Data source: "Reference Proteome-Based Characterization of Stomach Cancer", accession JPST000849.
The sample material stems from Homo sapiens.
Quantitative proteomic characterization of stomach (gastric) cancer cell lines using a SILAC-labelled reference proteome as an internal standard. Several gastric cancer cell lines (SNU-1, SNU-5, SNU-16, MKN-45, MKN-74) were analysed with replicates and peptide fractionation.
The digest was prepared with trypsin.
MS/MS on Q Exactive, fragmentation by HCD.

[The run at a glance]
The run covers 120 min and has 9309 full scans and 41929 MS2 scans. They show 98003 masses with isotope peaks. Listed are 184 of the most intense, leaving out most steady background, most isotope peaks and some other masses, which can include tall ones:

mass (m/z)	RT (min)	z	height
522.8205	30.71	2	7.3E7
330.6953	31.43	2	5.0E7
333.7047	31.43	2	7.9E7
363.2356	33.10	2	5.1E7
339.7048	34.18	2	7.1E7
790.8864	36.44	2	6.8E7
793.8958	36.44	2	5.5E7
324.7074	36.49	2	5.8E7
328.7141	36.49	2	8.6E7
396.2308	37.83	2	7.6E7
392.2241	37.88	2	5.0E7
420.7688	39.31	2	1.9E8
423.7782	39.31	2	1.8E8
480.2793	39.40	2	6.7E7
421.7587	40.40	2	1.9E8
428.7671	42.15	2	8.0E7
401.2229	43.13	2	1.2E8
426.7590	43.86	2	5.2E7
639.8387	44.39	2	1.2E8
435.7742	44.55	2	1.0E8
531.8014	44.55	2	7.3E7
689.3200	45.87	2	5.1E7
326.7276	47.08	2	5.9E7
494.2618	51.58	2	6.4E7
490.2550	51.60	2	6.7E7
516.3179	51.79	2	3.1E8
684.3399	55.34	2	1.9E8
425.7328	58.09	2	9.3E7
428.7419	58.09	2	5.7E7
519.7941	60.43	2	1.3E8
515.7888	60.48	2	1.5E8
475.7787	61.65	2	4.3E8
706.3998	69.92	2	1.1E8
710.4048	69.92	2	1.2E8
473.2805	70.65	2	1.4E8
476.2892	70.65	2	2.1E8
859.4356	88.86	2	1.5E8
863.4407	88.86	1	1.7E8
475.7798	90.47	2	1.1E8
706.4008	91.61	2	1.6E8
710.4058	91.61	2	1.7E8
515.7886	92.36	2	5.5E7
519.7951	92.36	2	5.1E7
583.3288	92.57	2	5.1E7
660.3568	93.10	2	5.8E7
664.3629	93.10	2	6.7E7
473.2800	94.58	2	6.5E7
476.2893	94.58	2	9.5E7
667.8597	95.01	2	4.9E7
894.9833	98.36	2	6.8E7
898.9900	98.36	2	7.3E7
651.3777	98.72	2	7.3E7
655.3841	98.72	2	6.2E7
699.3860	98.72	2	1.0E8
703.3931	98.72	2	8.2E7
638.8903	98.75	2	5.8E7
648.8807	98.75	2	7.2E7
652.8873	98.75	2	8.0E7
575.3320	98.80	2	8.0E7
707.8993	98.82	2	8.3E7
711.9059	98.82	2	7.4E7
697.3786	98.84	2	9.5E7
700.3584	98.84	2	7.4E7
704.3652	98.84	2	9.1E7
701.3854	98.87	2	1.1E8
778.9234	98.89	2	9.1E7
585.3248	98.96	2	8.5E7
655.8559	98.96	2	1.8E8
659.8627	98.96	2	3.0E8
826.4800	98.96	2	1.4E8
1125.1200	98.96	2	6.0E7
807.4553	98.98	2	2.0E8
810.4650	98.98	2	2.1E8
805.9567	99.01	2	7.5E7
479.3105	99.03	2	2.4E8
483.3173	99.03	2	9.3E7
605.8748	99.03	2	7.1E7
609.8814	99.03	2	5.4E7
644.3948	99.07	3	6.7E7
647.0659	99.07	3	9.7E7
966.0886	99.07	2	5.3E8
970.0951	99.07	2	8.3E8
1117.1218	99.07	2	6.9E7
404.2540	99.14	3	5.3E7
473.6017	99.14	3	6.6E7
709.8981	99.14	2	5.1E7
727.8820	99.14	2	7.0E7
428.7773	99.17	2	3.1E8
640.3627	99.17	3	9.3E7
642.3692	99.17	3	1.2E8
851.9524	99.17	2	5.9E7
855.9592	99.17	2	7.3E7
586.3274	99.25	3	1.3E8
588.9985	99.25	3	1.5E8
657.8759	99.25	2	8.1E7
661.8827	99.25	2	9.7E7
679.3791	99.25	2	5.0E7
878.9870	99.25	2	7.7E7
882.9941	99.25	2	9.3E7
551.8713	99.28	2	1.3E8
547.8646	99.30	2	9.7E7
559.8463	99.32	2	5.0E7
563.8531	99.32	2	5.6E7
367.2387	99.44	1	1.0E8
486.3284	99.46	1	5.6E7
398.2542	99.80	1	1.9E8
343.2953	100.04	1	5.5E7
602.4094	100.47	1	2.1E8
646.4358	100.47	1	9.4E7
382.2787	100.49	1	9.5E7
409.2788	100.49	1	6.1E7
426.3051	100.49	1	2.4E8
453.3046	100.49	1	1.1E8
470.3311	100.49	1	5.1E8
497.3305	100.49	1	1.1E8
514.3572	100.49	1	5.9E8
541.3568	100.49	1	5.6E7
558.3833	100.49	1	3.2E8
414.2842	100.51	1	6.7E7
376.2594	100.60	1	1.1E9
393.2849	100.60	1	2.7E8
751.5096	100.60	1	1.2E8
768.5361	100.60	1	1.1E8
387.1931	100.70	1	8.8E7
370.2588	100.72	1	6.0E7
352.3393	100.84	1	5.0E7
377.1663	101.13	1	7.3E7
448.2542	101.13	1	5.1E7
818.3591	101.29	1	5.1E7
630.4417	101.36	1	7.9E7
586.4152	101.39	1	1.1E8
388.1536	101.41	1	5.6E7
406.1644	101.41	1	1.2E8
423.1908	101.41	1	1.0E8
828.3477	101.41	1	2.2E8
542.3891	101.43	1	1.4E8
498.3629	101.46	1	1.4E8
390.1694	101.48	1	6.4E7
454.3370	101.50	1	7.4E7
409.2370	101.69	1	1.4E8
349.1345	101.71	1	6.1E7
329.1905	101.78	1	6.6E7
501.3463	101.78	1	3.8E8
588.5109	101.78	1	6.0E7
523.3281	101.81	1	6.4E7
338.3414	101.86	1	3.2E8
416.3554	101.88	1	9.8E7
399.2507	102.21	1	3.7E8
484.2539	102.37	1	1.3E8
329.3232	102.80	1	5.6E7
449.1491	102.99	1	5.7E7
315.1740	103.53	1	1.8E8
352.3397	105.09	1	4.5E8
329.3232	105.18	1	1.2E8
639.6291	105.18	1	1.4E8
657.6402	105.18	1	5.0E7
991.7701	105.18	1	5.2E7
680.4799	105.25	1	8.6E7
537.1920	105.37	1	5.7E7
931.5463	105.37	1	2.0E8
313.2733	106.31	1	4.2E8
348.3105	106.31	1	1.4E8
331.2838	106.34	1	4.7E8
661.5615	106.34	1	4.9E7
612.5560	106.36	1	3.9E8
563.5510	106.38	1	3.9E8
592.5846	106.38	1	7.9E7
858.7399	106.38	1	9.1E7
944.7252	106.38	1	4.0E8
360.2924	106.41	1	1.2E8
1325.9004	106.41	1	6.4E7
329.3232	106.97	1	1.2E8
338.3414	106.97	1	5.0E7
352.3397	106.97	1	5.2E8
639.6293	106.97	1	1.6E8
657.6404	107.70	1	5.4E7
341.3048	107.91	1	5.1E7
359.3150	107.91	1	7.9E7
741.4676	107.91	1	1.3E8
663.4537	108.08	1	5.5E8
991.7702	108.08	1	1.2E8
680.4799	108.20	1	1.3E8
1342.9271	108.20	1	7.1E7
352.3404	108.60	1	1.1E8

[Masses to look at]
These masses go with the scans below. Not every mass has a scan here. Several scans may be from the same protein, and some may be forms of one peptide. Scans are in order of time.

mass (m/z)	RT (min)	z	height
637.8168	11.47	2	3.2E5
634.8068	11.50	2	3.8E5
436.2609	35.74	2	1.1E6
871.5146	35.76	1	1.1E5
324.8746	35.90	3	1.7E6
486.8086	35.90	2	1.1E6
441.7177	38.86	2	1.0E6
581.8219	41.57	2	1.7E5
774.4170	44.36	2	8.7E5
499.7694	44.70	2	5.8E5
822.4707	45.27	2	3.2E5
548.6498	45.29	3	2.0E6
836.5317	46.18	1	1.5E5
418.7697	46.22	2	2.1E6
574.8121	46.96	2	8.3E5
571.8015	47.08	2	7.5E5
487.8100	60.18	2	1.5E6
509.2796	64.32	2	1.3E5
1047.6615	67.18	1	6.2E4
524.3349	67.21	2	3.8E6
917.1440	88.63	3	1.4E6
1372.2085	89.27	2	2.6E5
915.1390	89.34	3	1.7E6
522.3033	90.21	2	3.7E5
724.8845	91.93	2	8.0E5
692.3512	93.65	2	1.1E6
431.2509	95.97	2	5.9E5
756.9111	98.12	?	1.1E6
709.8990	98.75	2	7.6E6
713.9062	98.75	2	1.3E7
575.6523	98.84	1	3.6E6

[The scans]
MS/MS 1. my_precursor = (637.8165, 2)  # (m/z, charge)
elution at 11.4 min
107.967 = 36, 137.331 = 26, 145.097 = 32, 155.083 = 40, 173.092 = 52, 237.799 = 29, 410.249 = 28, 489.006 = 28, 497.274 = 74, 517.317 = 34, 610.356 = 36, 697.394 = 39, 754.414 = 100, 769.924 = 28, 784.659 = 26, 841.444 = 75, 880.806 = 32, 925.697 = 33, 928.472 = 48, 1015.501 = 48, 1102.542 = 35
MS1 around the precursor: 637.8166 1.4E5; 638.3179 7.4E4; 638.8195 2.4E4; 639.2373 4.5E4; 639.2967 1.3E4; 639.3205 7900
Matched peaks:
* 410.25 = y4
* 497.27 = y5
* 610.36 = y6
* 697.39 = y7
* 754.41 = y8
* 841.44 = y9
* 928.47 = y10
* 1015.50 = y11
* 1102.54 = y12
* 173.09 = b2
* 155.08 = b2-H2O
* 145.10 = a2
Assignment: ATSSSSGSLSATGR(+6) - secure

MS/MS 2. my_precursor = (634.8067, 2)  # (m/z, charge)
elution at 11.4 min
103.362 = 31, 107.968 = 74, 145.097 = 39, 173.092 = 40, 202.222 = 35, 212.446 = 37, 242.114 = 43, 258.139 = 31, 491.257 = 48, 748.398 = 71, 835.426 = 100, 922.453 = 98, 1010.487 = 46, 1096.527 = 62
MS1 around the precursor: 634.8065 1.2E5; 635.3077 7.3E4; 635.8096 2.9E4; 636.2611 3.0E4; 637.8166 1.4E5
Compared with scan 1, this peptide measures about 6.02 Da lighter. Recurring here: scan 1's b2. Moved by the same mass: that scan's y5 to 491.26, y8 to 748.40, y9 to 835.43, y10 to 922.45, y12 to 1096.53.
Matched peaks:
* 491.26 = y5
* 748.40 = y8
* 835.43 = y9
* 922.45 = y10
* 1096.53 = y12
* 173.09 = b2
* 242.11 = b3-H2O
* 145.10 = a2
Assignment: ATSSSSGSLSATGR - probable

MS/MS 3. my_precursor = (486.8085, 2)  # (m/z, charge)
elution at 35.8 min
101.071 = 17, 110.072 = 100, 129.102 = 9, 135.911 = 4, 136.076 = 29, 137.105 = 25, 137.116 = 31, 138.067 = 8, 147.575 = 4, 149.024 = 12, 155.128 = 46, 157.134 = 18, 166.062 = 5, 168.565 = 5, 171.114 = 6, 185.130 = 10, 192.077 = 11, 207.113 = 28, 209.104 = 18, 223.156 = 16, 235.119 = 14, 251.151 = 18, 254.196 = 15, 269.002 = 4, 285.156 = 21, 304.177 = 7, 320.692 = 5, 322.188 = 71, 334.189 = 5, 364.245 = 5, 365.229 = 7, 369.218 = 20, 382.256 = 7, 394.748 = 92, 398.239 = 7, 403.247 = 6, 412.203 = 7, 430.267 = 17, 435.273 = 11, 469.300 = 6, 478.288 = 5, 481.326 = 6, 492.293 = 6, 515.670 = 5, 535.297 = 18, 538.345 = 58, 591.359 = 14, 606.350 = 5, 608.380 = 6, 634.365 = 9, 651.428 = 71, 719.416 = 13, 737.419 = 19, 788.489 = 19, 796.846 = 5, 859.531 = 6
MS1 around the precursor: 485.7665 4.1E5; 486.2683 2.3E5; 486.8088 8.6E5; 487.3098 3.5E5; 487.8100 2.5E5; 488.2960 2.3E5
Matched peaks:
* 155.13 = y1
* 254.20 = y2
* 382.26 = y3
* 481.33 = y4
* 538.35 = y5
* 651.43 = y6
* 788.49 = y7
* 394.75 = y7 2+
* 859.53 = y8
* 430.27 = y8 2+
* 185.13 = b2
* 322.19 = b3
* 435.27 = b4
* 492.29 = b5
* 591.36 = b6
* 719.42 = b7
* 137.12 = y1-H2O
* 364.25 = y3-H2O
* 365.23 = y3-NH3
* 304.18 = b3-H2O
* 157.13 = a2
* 171.11 = int(LG)
* 209.10 = int(AH)
* 223.16 = int(HL-CO)
* 251.15 = int(HL)
* 285.16 = int(GVQ)
* 398.24 = int(LGVQ)
* 101.07 = immonium Q
* 110.07 = immonium H
Assignment: LAHLGVQVK(+8) - secure

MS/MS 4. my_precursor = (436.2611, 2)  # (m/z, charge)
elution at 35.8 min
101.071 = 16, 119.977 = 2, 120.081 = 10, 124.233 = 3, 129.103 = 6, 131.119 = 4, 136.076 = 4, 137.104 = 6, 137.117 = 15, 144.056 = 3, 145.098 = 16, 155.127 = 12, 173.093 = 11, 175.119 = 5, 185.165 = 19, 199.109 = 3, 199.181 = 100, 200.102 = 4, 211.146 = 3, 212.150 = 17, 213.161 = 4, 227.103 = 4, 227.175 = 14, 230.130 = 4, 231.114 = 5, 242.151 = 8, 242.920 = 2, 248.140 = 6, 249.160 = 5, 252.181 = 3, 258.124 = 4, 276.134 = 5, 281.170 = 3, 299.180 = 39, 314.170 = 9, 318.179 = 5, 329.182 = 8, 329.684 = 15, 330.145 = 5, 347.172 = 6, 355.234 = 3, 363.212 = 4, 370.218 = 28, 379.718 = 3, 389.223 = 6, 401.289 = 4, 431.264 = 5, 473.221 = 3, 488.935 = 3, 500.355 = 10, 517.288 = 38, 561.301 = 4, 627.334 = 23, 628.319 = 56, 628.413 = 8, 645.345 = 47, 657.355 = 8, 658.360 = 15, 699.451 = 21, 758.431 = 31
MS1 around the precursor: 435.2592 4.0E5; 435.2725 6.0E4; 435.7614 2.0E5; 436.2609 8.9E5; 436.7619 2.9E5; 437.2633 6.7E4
Matched peaks:
* 155.13 = y1
* 212.15 = y2
* 299.18 = y3
* 370.22 = y4
* 517.29 = y5
* 645.35 = y6
* 758.43 = y7
* 379.72 = y7 2+
* 227.18 = b2
* 355.23 = b3
* 137.12 = y1-H2O
* 281.17 = y3-H2O
* 627.33 = y6-H2O
* 628.32 = y6-NH3
* 314.17 = y6-H2O 2+
* 199.18 = a2
* 242.15 = int(IQ)
* 248.14 = int(QF-CO)
* 276.13 = int(QF)
* 347.17 = int(QFA)
* 101.07 = immonium Q
* 120.08 = immonium F
Assignment: IIQFASGK(+8) - secure

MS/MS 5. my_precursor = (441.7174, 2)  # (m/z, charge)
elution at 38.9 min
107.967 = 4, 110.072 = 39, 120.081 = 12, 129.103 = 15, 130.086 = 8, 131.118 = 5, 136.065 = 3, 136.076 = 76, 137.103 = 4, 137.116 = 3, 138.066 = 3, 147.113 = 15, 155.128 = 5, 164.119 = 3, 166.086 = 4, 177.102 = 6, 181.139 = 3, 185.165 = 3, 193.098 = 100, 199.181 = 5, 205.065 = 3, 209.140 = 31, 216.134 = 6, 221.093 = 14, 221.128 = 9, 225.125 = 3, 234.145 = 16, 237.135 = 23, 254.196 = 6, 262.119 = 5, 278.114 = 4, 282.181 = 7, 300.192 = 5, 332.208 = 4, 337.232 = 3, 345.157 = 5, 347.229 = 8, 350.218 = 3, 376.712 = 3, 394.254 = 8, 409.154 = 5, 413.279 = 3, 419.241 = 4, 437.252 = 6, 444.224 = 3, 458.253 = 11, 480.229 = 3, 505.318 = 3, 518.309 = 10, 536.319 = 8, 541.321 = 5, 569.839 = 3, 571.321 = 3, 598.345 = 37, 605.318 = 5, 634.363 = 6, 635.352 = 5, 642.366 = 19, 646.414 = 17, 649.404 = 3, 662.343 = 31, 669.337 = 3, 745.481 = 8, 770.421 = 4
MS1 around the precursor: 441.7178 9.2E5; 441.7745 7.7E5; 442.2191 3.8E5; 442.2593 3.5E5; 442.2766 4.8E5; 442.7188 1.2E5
Matched peaks:
* 155.13 = y1
* 254.20 = y2
* 458.25 = y4
* 605.32 = y5
* 662.34 = y6
* 221.09 = b2
* 278.11 = b3
* 137.12 = y1-H2O
* 337.23 = y3-CH4SO
* 394.25 = y4-CH4SO
* 541.32 = y5-CH4SO
* 598.35 = y6-CH4SO
* 193.10 = a2
* 262.12 = int(GFG)
* 409.15 = int(GFGM(ox))
* 120.08 = immonium F
* 136.08 = immonium Y
Assignment: GYGFGM(ox)VK(+8) - uncertain

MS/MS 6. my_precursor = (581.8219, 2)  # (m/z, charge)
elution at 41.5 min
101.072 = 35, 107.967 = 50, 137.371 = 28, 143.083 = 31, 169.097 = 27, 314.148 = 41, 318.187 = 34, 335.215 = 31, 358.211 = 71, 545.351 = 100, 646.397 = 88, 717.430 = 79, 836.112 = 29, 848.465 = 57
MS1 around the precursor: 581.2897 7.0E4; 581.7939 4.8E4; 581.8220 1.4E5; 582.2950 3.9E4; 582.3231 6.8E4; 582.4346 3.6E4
Matched peaks:
* 335.22 = y3
* 545.35 = y5
* 646.40 = y6
* 717.43 = y7
* 848.47 = y8
* 143.08 = b2
* 318.19 = y3-NH3
Assignment: AAATMATPLPGR(+6) - secure

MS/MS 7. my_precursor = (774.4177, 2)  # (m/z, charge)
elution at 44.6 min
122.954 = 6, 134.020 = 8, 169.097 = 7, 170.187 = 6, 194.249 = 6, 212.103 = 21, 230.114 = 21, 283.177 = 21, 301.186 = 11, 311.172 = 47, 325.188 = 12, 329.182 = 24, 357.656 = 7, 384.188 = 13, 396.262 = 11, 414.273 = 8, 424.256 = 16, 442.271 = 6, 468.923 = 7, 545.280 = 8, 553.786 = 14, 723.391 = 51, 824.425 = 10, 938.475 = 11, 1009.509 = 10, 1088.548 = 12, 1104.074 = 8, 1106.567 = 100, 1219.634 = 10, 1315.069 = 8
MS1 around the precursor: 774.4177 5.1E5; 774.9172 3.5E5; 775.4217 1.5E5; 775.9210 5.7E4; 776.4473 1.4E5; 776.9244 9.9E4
Matched peaks:
* 723.39 = y8
* 824.43 = y9
* 938.48 = y10
* 1009.51 = y11
* 1106.57 = y12
* 553.79 = y12 2+
* 1219.63 = y13
* 230.11 = b3
* 329.18 = b4
* 442.27 = b5
* 1088.55 = y12-H2O
* 545.28 = y12-NH3 2+
* 212.10 = b3-H2O
* 311.17 = b4-H2O
* 424.26 = b5-H2O
* 301.19 = a4
* 414.27 = a5
* 169.10 = int(PA)
* 384.19 = int(PANT)
Assignment: GATVLPANTPGNVGSGK(+8) - probable

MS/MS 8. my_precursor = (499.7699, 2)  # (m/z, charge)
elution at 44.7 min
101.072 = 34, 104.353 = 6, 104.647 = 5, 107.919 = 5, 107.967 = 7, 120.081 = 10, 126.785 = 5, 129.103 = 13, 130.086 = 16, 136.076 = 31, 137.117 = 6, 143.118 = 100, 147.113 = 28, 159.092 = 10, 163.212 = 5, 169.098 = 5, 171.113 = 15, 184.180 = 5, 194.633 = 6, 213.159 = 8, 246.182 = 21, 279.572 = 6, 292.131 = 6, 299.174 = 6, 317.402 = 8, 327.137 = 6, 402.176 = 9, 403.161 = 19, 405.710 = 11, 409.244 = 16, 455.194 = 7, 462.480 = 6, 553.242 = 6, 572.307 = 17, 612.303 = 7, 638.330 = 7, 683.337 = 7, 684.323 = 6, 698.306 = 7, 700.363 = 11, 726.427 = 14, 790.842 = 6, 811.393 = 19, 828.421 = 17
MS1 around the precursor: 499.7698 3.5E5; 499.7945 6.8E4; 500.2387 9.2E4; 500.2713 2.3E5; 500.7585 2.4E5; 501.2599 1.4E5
Matched peaks:
* 147.11 = y1
* 246.18 = y2
* 409.24 = y3
* 572.31 = y4
* 700.36 = y5
* 828.42 = y6
* 171.11 = b2
* 299.17 = b3
* 129.10 = y1-H2O
* 130.09 = y1-NH3
* 683.34 = y5-NH3
* 811.39 = y6-NH3
* 143.12 = a2
* 292.13 = int(QY)
* 455.19 = int(QYY)
* 101.07 = immonium Q
* 136.08 = immonium Y
Assignment: GLQQYYVK - secure

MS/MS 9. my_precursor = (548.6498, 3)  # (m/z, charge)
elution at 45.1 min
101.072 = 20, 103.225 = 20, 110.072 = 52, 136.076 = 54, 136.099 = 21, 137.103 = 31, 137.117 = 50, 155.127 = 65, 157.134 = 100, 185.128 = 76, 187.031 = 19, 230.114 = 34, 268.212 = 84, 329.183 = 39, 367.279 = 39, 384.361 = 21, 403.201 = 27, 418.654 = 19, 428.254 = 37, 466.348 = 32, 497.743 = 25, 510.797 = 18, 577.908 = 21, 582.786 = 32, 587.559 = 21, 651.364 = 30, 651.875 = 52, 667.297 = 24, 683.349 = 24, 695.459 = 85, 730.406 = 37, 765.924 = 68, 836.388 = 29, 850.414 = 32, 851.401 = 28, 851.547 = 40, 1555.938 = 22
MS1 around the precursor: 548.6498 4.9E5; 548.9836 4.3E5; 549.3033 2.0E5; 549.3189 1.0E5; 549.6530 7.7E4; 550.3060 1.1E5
Matched peaks:
* 155.13 = y1
* 268.21 = y2
* 367.28 = y3
* 466.35 = y4
* 695.46 = y6
* 851.55 = y8
* 651.36 = y12 2+
* 730.41 = y14 2+
* 765.92 = y15 2+
* 185.13 = b2
* 850.41 = b9
* 137.12 = y1-H2O
* 157.13 = a2
* 230.11 = int(TQ)
* 329.18 = int(VTQ)
* 428.25 = int(VTQV)
* 101.07 = immonium Q
* 110.07 = immonium H
Assignment: IATGHGQQGVTQVVLK(+8) - secure

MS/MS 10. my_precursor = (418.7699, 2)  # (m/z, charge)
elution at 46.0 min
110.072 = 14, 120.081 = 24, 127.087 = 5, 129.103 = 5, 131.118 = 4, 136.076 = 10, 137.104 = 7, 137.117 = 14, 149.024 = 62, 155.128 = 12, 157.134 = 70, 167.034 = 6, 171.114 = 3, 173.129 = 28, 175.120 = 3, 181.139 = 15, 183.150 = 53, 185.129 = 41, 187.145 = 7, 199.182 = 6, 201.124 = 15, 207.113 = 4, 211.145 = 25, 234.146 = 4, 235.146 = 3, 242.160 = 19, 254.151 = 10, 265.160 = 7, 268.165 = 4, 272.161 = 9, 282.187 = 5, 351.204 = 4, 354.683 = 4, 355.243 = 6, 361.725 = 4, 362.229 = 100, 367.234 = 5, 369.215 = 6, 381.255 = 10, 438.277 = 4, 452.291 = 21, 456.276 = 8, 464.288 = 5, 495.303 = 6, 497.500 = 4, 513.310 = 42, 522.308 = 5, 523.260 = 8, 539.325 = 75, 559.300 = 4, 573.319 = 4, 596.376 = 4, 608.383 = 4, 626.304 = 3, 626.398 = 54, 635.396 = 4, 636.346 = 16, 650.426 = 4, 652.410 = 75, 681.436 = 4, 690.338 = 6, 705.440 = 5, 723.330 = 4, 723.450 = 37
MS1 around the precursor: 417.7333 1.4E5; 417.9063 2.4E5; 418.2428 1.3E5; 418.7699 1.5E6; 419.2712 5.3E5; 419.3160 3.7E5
Matched peaks:
* 181.14 = y1
* 282.19 = y2
* 381.26 = y3
* 452.29 = y4
* 539.33 = y5
* 652.41 = y6
* 185.13 = b2
* 456.28 = b5
* 265.16 = y2-NH3
* 367.23 = b4-H2O
* 438.28 = b5-H2O
* 157.13 = a2
* 254.15 = int(LSA-H2O)
* 272.16 = int(LSA)
Assignment: ALLSAVTR(+6) - secure

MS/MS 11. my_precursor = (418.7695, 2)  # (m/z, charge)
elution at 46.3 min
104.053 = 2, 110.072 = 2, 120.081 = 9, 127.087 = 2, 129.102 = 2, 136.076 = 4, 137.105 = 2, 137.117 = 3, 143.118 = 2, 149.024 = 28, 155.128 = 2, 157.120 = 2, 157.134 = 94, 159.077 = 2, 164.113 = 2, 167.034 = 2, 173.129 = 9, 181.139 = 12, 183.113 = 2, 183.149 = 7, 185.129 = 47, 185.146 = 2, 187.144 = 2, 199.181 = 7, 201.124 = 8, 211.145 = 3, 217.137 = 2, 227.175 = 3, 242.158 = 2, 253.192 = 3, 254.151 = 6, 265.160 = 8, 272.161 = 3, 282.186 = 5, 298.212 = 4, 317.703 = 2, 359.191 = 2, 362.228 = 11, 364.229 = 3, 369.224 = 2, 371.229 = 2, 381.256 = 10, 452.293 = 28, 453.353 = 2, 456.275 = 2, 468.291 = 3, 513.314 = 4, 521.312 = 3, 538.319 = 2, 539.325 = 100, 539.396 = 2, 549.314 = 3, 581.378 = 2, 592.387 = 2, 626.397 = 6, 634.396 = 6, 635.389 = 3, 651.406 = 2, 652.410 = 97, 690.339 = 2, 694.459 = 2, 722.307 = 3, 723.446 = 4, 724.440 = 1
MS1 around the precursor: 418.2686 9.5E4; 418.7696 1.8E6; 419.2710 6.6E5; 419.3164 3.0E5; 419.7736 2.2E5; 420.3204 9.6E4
The same precursor as scan 10 and at about the same time. The peaks in common include scan 10's b2, y1, y2, y3, y4, y5 and y6.
Matched peaks:
* 181.14 = y1
* 282.19 = y2
* 381.26 = y3
* 452.29 = y4
* 539.33 = y5
* 652.41 = y6
* 185.13 = b2
* 298.21 = b3
* 164.11 = y1-NH3
* 265.16 = y2-NH3
* 364.23 = y3-NH3
* 521.31 = y5-H2O
* 634.40 = y6-H2O
* 635.39 = y6-NH3
* 317.70 = y6-H2O 2+
* 157.13 = a2
* 159.08 = int(SA)
* 173.13 = int(LS-CO)
* 183.11 = int(LS-H2O)
* 199.18 = int(LL-CO)
* 201.12 = int(LS)
* 227.18 = int(LL)
* 254.15 = int(LSA-H2O)
* 272.16 = int(LSA)
* 359.19 = int(SAVT)
* 371.23 = int(LSAV)
Assignment: ALLSAVTR(+6) - secure

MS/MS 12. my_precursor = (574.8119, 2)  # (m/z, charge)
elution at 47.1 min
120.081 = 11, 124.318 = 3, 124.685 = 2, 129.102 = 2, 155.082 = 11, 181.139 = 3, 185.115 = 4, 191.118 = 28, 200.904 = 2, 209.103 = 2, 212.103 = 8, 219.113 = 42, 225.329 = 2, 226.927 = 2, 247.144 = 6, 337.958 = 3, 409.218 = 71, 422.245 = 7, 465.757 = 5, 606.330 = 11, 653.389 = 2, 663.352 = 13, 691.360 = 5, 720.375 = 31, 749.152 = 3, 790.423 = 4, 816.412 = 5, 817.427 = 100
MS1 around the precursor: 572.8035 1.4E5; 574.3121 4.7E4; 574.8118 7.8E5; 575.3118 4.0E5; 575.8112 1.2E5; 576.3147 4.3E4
Matched peaks:
* 181.14 = y1
* 422.25 = y4
* 606.33 = y6
* 663.35 = y7
* 720.38 = y8
* 817.43 = y9
* 409.22 = y9 2+
* 465.76 = y10 2+
* 219.11 = b2
* 191.12 = a2
* 155.08 = int(PG)
* 212.10 = int(PGG)
* 120.08 = immonium F
Assignment: AFIPGGPSPGSR(+6) - secure

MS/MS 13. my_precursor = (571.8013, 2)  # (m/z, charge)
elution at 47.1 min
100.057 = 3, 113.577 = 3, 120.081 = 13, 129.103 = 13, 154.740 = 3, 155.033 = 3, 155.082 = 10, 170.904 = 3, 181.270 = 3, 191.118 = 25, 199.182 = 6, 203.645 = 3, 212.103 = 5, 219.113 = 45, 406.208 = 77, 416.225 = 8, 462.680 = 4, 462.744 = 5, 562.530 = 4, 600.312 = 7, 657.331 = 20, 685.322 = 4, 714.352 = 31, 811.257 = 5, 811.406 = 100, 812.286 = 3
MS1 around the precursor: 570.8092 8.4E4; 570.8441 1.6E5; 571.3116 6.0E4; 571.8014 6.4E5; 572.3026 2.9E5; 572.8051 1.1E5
Against scan 12, this peptide measures about 6.02 Da lighter. Recurring here: that scan's b2. Shifted by that mass: that scan's y4 to 416.23, y6 to 600.31, y7 to 657.33, y8 to 714.35, y9 to 811.41.
Matched peaks:
* 416.23 = y4
* 600.31 = y6
* 657.33 = y7
* 714.35 = y8
* 811.41 = y9
* 406.21 = y9 2+
* 462.74 = y10 2+
* 219.11 = b2
* 191.12 = a2
* 155.08 = int(PG)
* 212.10 = int(PGG)
* 120.08 = immonium F
Assignment: AFIPGGPSPGSR - secure

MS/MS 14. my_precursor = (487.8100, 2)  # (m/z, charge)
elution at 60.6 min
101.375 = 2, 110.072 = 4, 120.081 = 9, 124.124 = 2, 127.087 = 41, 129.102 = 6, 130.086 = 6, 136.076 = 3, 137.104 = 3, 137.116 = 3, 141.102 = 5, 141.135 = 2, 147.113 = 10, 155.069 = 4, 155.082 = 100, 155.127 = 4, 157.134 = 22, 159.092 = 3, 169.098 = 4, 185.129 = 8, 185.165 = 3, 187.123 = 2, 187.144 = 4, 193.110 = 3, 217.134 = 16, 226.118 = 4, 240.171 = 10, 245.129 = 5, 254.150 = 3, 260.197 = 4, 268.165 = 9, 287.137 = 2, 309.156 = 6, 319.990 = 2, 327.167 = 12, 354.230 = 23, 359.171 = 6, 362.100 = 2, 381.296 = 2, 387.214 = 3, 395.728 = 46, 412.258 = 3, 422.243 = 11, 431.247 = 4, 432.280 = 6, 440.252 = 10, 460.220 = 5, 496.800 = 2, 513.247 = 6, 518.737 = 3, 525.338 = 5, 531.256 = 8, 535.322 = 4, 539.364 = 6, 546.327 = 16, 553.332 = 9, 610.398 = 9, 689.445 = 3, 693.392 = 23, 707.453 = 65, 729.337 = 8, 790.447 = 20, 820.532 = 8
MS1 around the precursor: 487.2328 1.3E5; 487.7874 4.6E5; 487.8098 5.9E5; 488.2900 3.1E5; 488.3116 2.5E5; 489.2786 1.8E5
Matched peaks:
* 155.13 = y1
* 381.30 = y3
* 539.36 = y5
* 610.40 = y6
* 707.45 = y7
* 354.23 = y7 2+
* 820.53 = y8
* 155.08 = b2
* 268.17 = b3
* 137.12 = y1-H2O
* 689.45 = y7-H2O
* 127.09 = a2
* 240.17 = a3
* 141.10 = int(PA-CO)
* 169.10 = int(PA)
* 226.12 = int(PAG)
* 327.17 = int(PAGT)
* 440.25 = int(PAGTI)
* 553.33 = int(PAGTIL)
Assignment: GPLPAGTILK(+8) - secure

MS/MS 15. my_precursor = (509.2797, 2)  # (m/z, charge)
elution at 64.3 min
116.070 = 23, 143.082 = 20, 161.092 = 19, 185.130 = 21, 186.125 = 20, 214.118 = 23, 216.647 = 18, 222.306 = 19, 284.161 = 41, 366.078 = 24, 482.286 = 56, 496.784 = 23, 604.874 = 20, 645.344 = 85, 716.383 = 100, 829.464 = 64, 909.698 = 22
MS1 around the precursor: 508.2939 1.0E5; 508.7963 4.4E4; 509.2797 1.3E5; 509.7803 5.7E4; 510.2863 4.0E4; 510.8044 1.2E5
Matched peaks:
* 482.29 = y4
* 645.34 = y5
* 716.38 = y6
* 829.46 = y7
* 284.16 = b3-H2O
* 161.09 = a2
* 185.13 = int(LA)
Assignment: STLAYGMLR(+6) - secure

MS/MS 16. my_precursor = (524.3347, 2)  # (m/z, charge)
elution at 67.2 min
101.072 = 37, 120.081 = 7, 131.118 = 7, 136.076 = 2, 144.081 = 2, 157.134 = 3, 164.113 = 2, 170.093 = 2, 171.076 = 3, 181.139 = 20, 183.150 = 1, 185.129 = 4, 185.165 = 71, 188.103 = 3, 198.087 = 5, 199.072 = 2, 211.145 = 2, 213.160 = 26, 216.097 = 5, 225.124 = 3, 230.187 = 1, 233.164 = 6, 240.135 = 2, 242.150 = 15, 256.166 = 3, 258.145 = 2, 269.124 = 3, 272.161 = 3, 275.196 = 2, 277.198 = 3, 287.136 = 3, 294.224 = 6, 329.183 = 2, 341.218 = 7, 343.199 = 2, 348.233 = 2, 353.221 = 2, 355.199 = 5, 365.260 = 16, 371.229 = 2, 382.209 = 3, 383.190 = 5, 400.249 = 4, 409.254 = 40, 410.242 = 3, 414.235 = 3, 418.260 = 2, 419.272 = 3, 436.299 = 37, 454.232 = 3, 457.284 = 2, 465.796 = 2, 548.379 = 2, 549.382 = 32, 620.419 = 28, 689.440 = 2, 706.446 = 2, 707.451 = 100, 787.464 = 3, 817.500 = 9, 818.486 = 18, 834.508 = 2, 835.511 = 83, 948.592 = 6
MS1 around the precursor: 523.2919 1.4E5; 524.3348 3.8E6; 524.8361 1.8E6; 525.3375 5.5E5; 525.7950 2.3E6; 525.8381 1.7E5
Matched peaks:
* 181.14 = y1
* 294.22 = y2
* 365.26 = y3
* 436.30 = y4
* 549.38 = y5
* 275.20 = y5 2+
* 620.42 = y6
* 707.45 = y7
* 835.51 = y8
* 418.26 = y8 2+
* 948.59 = y9
* 213.16 = b2
* 341.22 = b3
* 164.11 = y1-NH3
* 277.20 = y2-NH3
* 348.23 = y3-NH3
* 419.27 = y4-NH3
* 689.44 = y7-H2O
* 817.50 = y8-H2O
* 818.49 = y8-NH3
* 409.25 = y8-H2O 2+
* 465.80 = y9-H2O 2+
* 410.24 = b4-H2O
* 185.17 = a2
* 157.13 = int(AL-CO)
* 185.13 = int(AL)
* 188.10 = int(QS-CO)
* 198.09 = int(QS-H2O)
* 216.10 = int(QS)
* 242.15 = int(LQ)
* 256.17 = int(ALA)
* 269.12 = int(QSA-H2O)
* 272.16 = int(SAL)
* 287.14 = int(QSA)
* 329.18 = int(LQS)
* 343.20 = int(SALA)
* 101.07 = immonium Q
Assignment: VLQSALAAIR(+6) - secure

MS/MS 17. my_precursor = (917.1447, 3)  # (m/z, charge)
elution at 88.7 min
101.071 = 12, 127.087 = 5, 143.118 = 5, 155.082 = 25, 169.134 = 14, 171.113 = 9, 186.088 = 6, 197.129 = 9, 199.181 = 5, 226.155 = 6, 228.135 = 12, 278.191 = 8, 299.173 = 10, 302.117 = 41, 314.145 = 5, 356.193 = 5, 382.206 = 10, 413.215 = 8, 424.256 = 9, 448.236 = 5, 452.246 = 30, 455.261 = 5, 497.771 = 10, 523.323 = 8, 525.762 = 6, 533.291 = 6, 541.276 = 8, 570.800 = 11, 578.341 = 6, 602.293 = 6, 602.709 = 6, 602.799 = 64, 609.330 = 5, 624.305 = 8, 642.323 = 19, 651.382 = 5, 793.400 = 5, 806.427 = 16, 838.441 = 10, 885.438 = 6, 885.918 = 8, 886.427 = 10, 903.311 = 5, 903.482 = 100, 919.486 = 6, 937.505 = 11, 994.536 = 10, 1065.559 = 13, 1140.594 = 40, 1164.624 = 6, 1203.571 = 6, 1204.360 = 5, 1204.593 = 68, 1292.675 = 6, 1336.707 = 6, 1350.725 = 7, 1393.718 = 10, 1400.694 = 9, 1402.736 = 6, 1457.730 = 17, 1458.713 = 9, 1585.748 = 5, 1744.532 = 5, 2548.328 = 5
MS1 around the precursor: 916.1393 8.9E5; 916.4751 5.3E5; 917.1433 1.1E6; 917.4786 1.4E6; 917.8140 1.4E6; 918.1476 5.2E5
Matched peaks:
* 278.19 = y2
* 578.34 = y5
* 806.43 = y7
* 903.48 = y8
* 452.25 = y8 2+
* 525.76 = y9 2+
* 1204.59 = y11
* 602.80 = y11 2+
* 1400.69 = y13
* 1457.73 = y14
* 793.40 = y15 2+
* 1140.59 = y23 2+
* 171.11 = b2
* 299.17 = b3
* 356.19 = b4
* 413.22 = b5
* 541.28 = b7
* 642.32 = b8
* 838.44 = b10
* 937.51 = b11
* 994.54 = b12
* 1065.56 = b13
* 1164.62 = b14
* 1292.68 = b15
* 570.80 = y11-CH4SO 2+
* 1336.71 = y13-CH4SO
* 624.31 = b8-H2O
* 919.49 = b11-H2O
* 143.12 = a2
* 127.09 = int(GP-CO)
* 155.08 = int(GP)
* 169.13 = int(PV-CO)
* 186.09 = int(QG)
* 197.13 = int(PV)
* 228.14 = int(VQ)
* 302.12 = int(PGM(ox))
* 382.21 = int(VQGP)
* 424.26 = int(PVVGA)
* 523.32 = int(PVVGAV)
* 101.07 = immonium Q
Assignment: AVQGGGATPVVGAVQGPVPGM(ox)PPMTQAPR(+6) - secure

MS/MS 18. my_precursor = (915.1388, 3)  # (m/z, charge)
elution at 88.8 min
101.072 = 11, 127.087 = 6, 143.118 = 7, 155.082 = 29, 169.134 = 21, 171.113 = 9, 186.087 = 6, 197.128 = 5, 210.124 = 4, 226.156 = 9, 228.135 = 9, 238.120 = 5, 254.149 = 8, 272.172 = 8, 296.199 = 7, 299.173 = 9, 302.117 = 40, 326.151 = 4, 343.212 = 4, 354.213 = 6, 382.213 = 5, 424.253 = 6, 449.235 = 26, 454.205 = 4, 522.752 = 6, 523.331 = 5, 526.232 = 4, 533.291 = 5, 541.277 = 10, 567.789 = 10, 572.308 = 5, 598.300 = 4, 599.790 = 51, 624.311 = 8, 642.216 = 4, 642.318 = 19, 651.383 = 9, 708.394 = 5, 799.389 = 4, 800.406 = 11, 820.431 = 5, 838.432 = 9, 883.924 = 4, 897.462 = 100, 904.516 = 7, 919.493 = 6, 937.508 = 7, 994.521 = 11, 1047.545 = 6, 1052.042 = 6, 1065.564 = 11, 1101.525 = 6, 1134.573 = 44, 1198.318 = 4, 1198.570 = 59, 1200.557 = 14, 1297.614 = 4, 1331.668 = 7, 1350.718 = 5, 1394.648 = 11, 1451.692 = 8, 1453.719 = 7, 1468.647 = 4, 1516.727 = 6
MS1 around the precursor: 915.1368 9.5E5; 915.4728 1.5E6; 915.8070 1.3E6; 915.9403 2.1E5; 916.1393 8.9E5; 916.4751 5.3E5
Compared with scan 17, the neutral mass is about 6.02 Da lighter. The peaks in common include that scan's b2, b3, b7, b8, b10, b11, b12 and b13. Shifted by that mass, divided by the ion's charge: scan 17's y2 to 272.17, y7 to 800.41, y8 to 897.46, y8 2+ to 449.24, y9 2+ to 522.75.
Matched peaks:
* 272.17 = y2
* 343.21 = y3
* 572.31 = y5
* 800.41 = y7
* 897.46 = y8
* 449.24 = y8 2+
* 522.75 = y9 2+
* 1101.53 = y10
* 1198.57 = y11
* 599.79 = y11 2+
* 1297.61 = y12
* 1451.69 = y14
* 171.11 = b2
* 299.17 = b3
* 541.28 = b7
* 642.32 = b8
* 838.43 = b10
* 937.51 = b11
* 994.52 = b12
* 1065.56 = b13
* 1134.57 = y11-CH4SO
* 567.79 = y11-CH4SO 2+
* 624.31 = b8-H2O
* 820.43 = b10-H2O
* 919.49 = b11-H2O
* 1047.55 = b13-H2O
* 143.12 = a2
* 127.09 = int(GP-CO)
* 155.08 = int(GP)
* 169.13 = int(PV-CO)
* 186.09 = int(QG)
* 197.13 = int(PV)
* 228.14 = int(VQ)
* 254.15 = int(GPV)
* 296.20 = int(PVV)
* 302.12 = int(PGM(ox))
* 326.15 = int(PPM)
* 424.25 = int(PVVGA)
* 101.07 = immonium Q
Assignment: AVQGGGATPVVGAVQGPVPGM(ox)PPMTQAPR - secure

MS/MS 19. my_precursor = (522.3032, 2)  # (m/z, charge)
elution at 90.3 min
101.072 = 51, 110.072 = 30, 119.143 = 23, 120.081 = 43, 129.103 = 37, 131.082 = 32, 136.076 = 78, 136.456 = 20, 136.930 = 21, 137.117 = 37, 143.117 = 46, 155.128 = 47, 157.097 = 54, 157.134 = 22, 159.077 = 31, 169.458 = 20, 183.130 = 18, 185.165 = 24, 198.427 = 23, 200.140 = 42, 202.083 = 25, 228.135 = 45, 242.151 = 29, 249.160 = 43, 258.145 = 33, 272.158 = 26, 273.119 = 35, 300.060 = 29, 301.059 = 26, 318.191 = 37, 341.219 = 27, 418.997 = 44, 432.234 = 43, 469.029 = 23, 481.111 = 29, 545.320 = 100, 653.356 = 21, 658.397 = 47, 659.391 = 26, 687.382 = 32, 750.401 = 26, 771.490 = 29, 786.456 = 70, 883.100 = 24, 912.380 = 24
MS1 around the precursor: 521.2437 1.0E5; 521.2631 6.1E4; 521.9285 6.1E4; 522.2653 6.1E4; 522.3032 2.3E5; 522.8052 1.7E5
Matched peaks:
* 155.13 = y1
* 318.19 = y2
* 432.23 = y3
* 545.32 = y4
* 658.40 = y5
* 771.49 = y6
* 159.08 = b2
* 273.12 = b3
* 137.12 = y1-H2O
* 131.08 = a2
* 341.22 = int(NLL)
* 136.08 = immonium Y
Assignment: ASNLLLNYK(+8) - secure

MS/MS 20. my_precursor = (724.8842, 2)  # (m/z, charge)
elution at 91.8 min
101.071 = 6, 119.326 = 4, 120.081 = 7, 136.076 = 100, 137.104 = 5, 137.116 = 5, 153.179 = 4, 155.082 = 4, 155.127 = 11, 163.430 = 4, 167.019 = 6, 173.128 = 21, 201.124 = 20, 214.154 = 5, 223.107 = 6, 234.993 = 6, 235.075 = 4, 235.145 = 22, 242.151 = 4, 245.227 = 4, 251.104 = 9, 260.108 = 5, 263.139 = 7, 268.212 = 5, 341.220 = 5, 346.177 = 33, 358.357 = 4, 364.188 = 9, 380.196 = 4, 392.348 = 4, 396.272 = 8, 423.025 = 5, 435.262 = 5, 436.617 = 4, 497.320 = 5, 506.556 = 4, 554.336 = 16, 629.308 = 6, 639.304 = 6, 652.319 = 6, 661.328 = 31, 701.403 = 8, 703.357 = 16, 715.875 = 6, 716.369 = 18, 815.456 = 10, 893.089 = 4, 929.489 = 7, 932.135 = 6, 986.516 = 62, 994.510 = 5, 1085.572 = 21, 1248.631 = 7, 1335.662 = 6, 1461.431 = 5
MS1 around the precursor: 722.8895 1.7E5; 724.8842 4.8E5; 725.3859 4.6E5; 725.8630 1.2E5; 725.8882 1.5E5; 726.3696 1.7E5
Matched peaks:
* 155.13 = y1
* 268.21 = y2
* 396.27 = y4
* 497.32 = y5
* 554.34 = y6
* 701.40 = y7
* 815.46 = y8
* 929.49 = y9
* 986.52 = y10
* 1085.57 = y11
* 1248.63 = y12
* 1335.66 = y13
* 201.12 = b2
* 364.19 = b3
* 137.12 = y1-H2O
* 346.18 = b3-H2O
* 173.13 = a2
* 715.88 = prec-H2O 2+
* 716.37 = prec-NH3 2+
* 223.11 = int(SY-CO)
* 235.15 = int(YV-CO)
* 242.15 = int(GAL)
* 251.10 = int(SY)
* 263.14 = int(YV)
* 120.08 = immonium F
* 136.08 = immonium Y
Assignment: LSYVGNNFGTGALK(+8) - secure

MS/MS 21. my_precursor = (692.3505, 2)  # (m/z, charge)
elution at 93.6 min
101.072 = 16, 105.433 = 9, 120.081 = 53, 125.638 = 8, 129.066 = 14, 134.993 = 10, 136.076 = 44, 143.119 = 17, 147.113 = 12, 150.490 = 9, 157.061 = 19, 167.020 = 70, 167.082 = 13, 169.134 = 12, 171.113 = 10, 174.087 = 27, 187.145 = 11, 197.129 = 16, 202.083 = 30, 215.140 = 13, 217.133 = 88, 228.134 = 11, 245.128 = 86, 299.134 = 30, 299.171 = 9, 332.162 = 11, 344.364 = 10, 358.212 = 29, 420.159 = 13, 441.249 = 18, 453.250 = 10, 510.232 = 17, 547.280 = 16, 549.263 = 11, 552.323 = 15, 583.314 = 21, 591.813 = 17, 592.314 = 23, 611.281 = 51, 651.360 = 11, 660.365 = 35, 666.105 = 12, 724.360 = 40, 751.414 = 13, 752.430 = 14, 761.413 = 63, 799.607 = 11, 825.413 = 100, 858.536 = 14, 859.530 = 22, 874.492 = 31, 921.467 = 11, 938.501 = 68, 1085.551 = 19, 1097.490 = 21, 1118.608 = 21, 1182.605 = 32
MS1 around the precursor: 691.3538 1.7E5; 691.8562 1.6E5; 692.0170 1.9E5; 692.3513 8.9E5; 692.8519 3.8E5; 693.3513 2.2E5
Matched peaks:
* 510.23 = y4
* 611.28 = y5
* 724.36 = y6
* 825.41 = y7
* 938.50 = y8
* 1085.55 = y9
* 1182.61 = y10
* 591.81 = y10 2+
* 202.08 = b2
* 299.13 = b3
* 547.28 = y5-CH4SO
* 660.37 = y6-CH4SO
* 761.41 = y7-CH4SO
* 874.49 = y8-CH4SO
* 921.47 = y8-NH3
* 174.09 = a2
* 332.16 = int(SPF)
* 358.21 = int(PFL)
* 120.08 = immonium F
* 592.31 = y10 2+ isotope
Assignment: NSPFLTITSM(ox)TR - secure

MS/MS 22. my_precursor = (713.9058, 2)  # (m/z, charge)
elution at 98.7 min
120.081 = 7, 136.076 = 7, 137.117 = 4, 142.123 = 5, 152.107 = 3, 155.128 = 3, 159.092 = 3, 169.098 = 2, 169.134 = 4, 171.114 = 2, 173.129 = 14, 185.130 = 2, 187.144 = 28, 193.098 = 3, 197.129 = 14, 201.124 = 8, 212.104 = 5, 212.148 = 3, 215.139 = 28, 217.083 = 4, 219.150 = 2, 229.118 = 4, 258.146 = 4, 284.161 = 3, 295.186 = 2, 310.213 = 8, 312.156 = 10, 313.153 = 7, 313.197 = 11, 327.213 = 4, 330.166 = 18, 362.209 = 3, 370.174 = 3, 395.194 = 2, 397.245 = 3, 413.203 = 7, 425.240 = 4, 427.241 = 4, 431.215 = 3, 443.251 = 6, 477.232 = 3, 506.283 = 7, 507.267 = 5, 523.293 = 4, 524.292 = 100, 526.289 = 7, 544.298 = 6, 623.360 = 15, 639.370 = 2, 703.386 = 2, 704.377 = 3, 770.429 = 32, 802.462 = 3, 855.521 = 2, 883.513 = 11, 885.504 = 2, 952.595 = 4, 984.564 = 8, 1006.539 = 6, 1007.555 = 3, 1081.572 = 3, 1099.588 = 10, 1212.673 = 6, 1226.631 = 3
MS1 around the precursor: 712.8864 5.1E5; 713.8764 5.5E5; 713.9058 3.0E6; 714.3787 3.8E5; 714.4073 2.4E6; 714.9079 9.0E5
Matched peaks:
* 155.13 = y1
* 212.15 = y2
* 313.20 = y3
* 427.24 = y4
* 524.29 = y5
* 623.36 = y6
* 770.43 = y7
* 883.51 = y8
* 984.56 = y9
* 1099.59 = y10
* 1212.67 = y11
* 215.14 = b2
* 443.25 = b4
* 544.30 = b5
* 137.12 = y1-H2O
* 295.19 = y3-H2O
* 506.28 = y5-H2O
* 507.27 = y5-NH3
* 1081.57 = y10-H2O
* 197.13 = b2-H2O
* 310.21 = b3-H2O
* 425.24 = b4-H2O
* 526.29 = b5-H2O
* 639.37 = b6-H2O
* 885.50 = b8-H2O
* 187.14 = a2
* 201.12 = int(LD-CO)
* 212.10 = int(PN)
* 217.08 = int(DT)
* 229.12 = int(LD)
* 312.16 = int(TLD-H2O)
* 313.15 = int(PNT)
* 330.17 = int(TLD)
* 362.21 = int(TIF)
* 370.17 = int(PNTG)
* 431.22 = int(TLDT)
* 477.23 = int(DTIF)
* 120.08 = immonium F
Assignment: LTLDTIFVPNTGK(+8) - secure

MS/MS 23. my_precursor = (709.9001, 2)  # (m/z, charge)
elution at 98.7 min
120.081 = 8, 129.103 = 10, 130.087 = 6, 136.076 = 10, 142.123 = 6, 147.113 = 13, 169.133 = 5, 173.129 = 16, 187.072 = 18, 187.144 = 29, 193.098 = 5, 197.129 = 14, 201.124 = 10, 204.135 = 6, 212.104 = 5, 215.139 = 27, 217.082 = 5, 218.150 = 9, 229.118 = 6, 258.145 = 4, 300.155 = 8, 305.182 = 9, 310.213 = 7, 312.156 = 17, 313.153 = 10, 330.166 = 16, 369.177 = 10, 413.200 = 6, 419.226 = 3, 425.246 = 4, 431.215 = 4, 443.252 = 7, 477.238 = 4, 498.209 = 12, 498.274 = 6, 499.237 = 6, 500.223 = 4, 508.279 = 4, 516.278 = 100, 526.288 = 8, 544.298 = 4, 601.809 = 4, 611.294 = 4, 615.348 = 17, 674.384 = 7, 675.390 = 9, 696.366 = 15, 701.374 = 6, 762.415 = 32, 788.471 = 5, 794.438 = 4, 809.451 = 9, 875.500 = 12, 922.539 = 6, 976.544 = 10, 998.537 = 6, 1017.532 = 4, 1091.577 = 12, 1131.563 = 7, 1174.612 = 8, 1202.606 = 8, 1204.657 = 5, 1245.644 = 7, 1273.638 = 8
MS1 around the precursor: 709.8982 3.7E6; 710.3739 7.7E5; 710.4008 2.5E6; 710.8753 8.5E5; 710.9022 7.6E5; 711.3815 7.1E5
Against scan 22, the neutral mass is about 8.01 Da lighter. Shared peaks include scan 22's b2, b4 and b5. Shifted by that mass: that scan's y1 to 147.11, y2 to 204.14, y3 to 305.18, y4 to 419.23, y5 to 516.28.
Matched peaks:
* 147.11 = y1
* 204.14 = y2
* 305.18 = y3
* 419.23 = y4
* 516.28 = y5
* 615.35 = y6
* 762.42 = y7
* 875.50 = y8
* 976.54 = y9
* 1091.58 = y10
* 1204.66 = y11
* 215.14 = b2
* 443.25 = b4
* 544.30 = b5
* 129.10 = y1-H2O
* 130.09 = y1-NH3
* 197.13 = b2-H2O
* 310.21 = b3-H2O
* 526.29 = b5-H2O
* 187.14 = a2
* 201.12 = int(LD-CO)
* 212.10 = int(PN)
* 217.08 = int(DT)
* 229.12 = int(LD)
* 312.16 = int(TLD-H2O)
* 313.15 = int(PNT)
* 330.17 = int(TLD)
* 431.22 = int(TLDT)
* 477.24 = int(DTIF)
* 120.08 = immonium F
Assignment: LTLDTIFVPNTGK - secure

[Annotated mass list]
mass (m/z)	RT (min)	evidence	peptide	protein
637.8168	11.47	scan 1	ATSSSSGSLSATGR(+6)	LMNB2
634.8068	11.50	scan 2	ATSSSSGSLSATGR	LMNB2
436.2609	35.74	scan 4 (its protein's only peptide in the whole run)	IIQFASGK(+8)	PCYT2 (rests on one peptide)
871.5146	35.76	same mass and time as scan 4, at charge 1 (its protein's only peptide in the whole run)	IIQFASGK(+8)	PCYT2 (rests on one peptide)
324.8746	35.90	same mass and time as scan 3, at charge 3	LAHLGVQVK(+8)	RPN1
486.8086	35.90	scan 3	LAHLGVQVK(+8)	RPN1
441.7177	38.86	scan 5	GYGFGM(ox)VK(+8) (uncertain)	VDAC3, if the peptide is right
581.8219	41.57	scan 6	AAATMATPLPGR(+6)	LMNB2
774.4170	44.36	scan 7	GATVLPANTPGNVGSGK(+8)	OSBP
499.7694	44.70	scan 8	GLQQYYVK	DDX39B (or a close relative)
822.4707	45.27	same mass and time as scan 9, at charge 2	IATGHGQQGVTQVVLK(+8)	HCFC1
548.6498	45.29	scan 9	IATGHGQQGVTQVVLK(+8)	HCFC1
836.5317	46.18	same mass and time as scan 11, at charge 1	ALLSAVTR(+6)	CTNNA1 (or a close relative)
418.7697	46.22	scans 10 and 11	ALLSAVTR(+6)	CTNNA1 (or a close relative)
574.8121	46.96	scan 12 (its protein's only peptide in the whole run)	AFIPGGPSPGSR(+6)	PLBD2 (rests on one peptide)
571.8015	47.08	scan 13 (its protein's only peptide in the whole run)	AFIPGGPSPGSR	PLBD2 (rests on one peptide)
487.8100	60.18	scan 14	GPLPAGTILK(+8)	HCFC1
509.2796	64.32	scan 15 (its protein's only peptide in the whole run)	STLAYGMLR(+6)	THUMPD3 (rests on one peptide)
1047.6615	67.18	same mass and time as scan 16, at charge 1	VLQSALAAIR(+6)	ILF2
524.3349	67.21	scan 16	VLQSALAAIR(+6)	ILF2
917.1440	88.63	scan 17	AVQGGGATPVVGAVQGPVPGM(ox)PPMTQAPR(+6)	SNRPA
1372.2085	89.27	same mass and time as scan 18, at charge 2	AVQGGGATPVVGAVQGPVPGM(ox)PPMTQAPR	SNRPA
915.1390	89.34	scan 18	AVQGGGATPVVGAVQGPVPGM(ox)PPMTQAPR	SNRPA
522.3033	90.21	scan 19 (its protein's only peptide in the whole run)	ASNLLLNYK(+8)	VRK1 (rests on one peptide)
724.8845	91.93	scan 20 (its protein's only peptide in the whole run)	LSYVGNNFGTGALK(+8)	POLR1E (rests on one peptide)
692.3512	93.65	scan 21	NSPFLTITSM(ox)TR	RPN1
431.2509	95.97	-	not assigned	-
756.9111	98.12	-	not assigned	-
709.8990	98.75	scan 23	LTLDTIFVPNTGK	VDAC3
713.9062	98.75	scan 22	LTLDTIFVPNTGK(+8)	VDAC3
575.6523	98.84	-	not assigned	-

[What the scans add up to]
- Scans 1, 2 and 6: 2 peptides of Lamin-B2 (LMNB2, Q03252). These scans cover residues 17-28 and 417-430 of its 620 residues.
- Scans 3 and 21: 2 peptides of Dolichyl-diphosphooligosaccharide--protein glycosyltransferase subunit 1 (RPN1, P04843). These scans cover residues 81-89 and 221-232 of its 607 residues.
- Scans 9 and 14: 2 peptides of Host cell factor 1 (HCFC1, P51610). These scans cover residues 714-723 and 821-836 of its 2035 residues.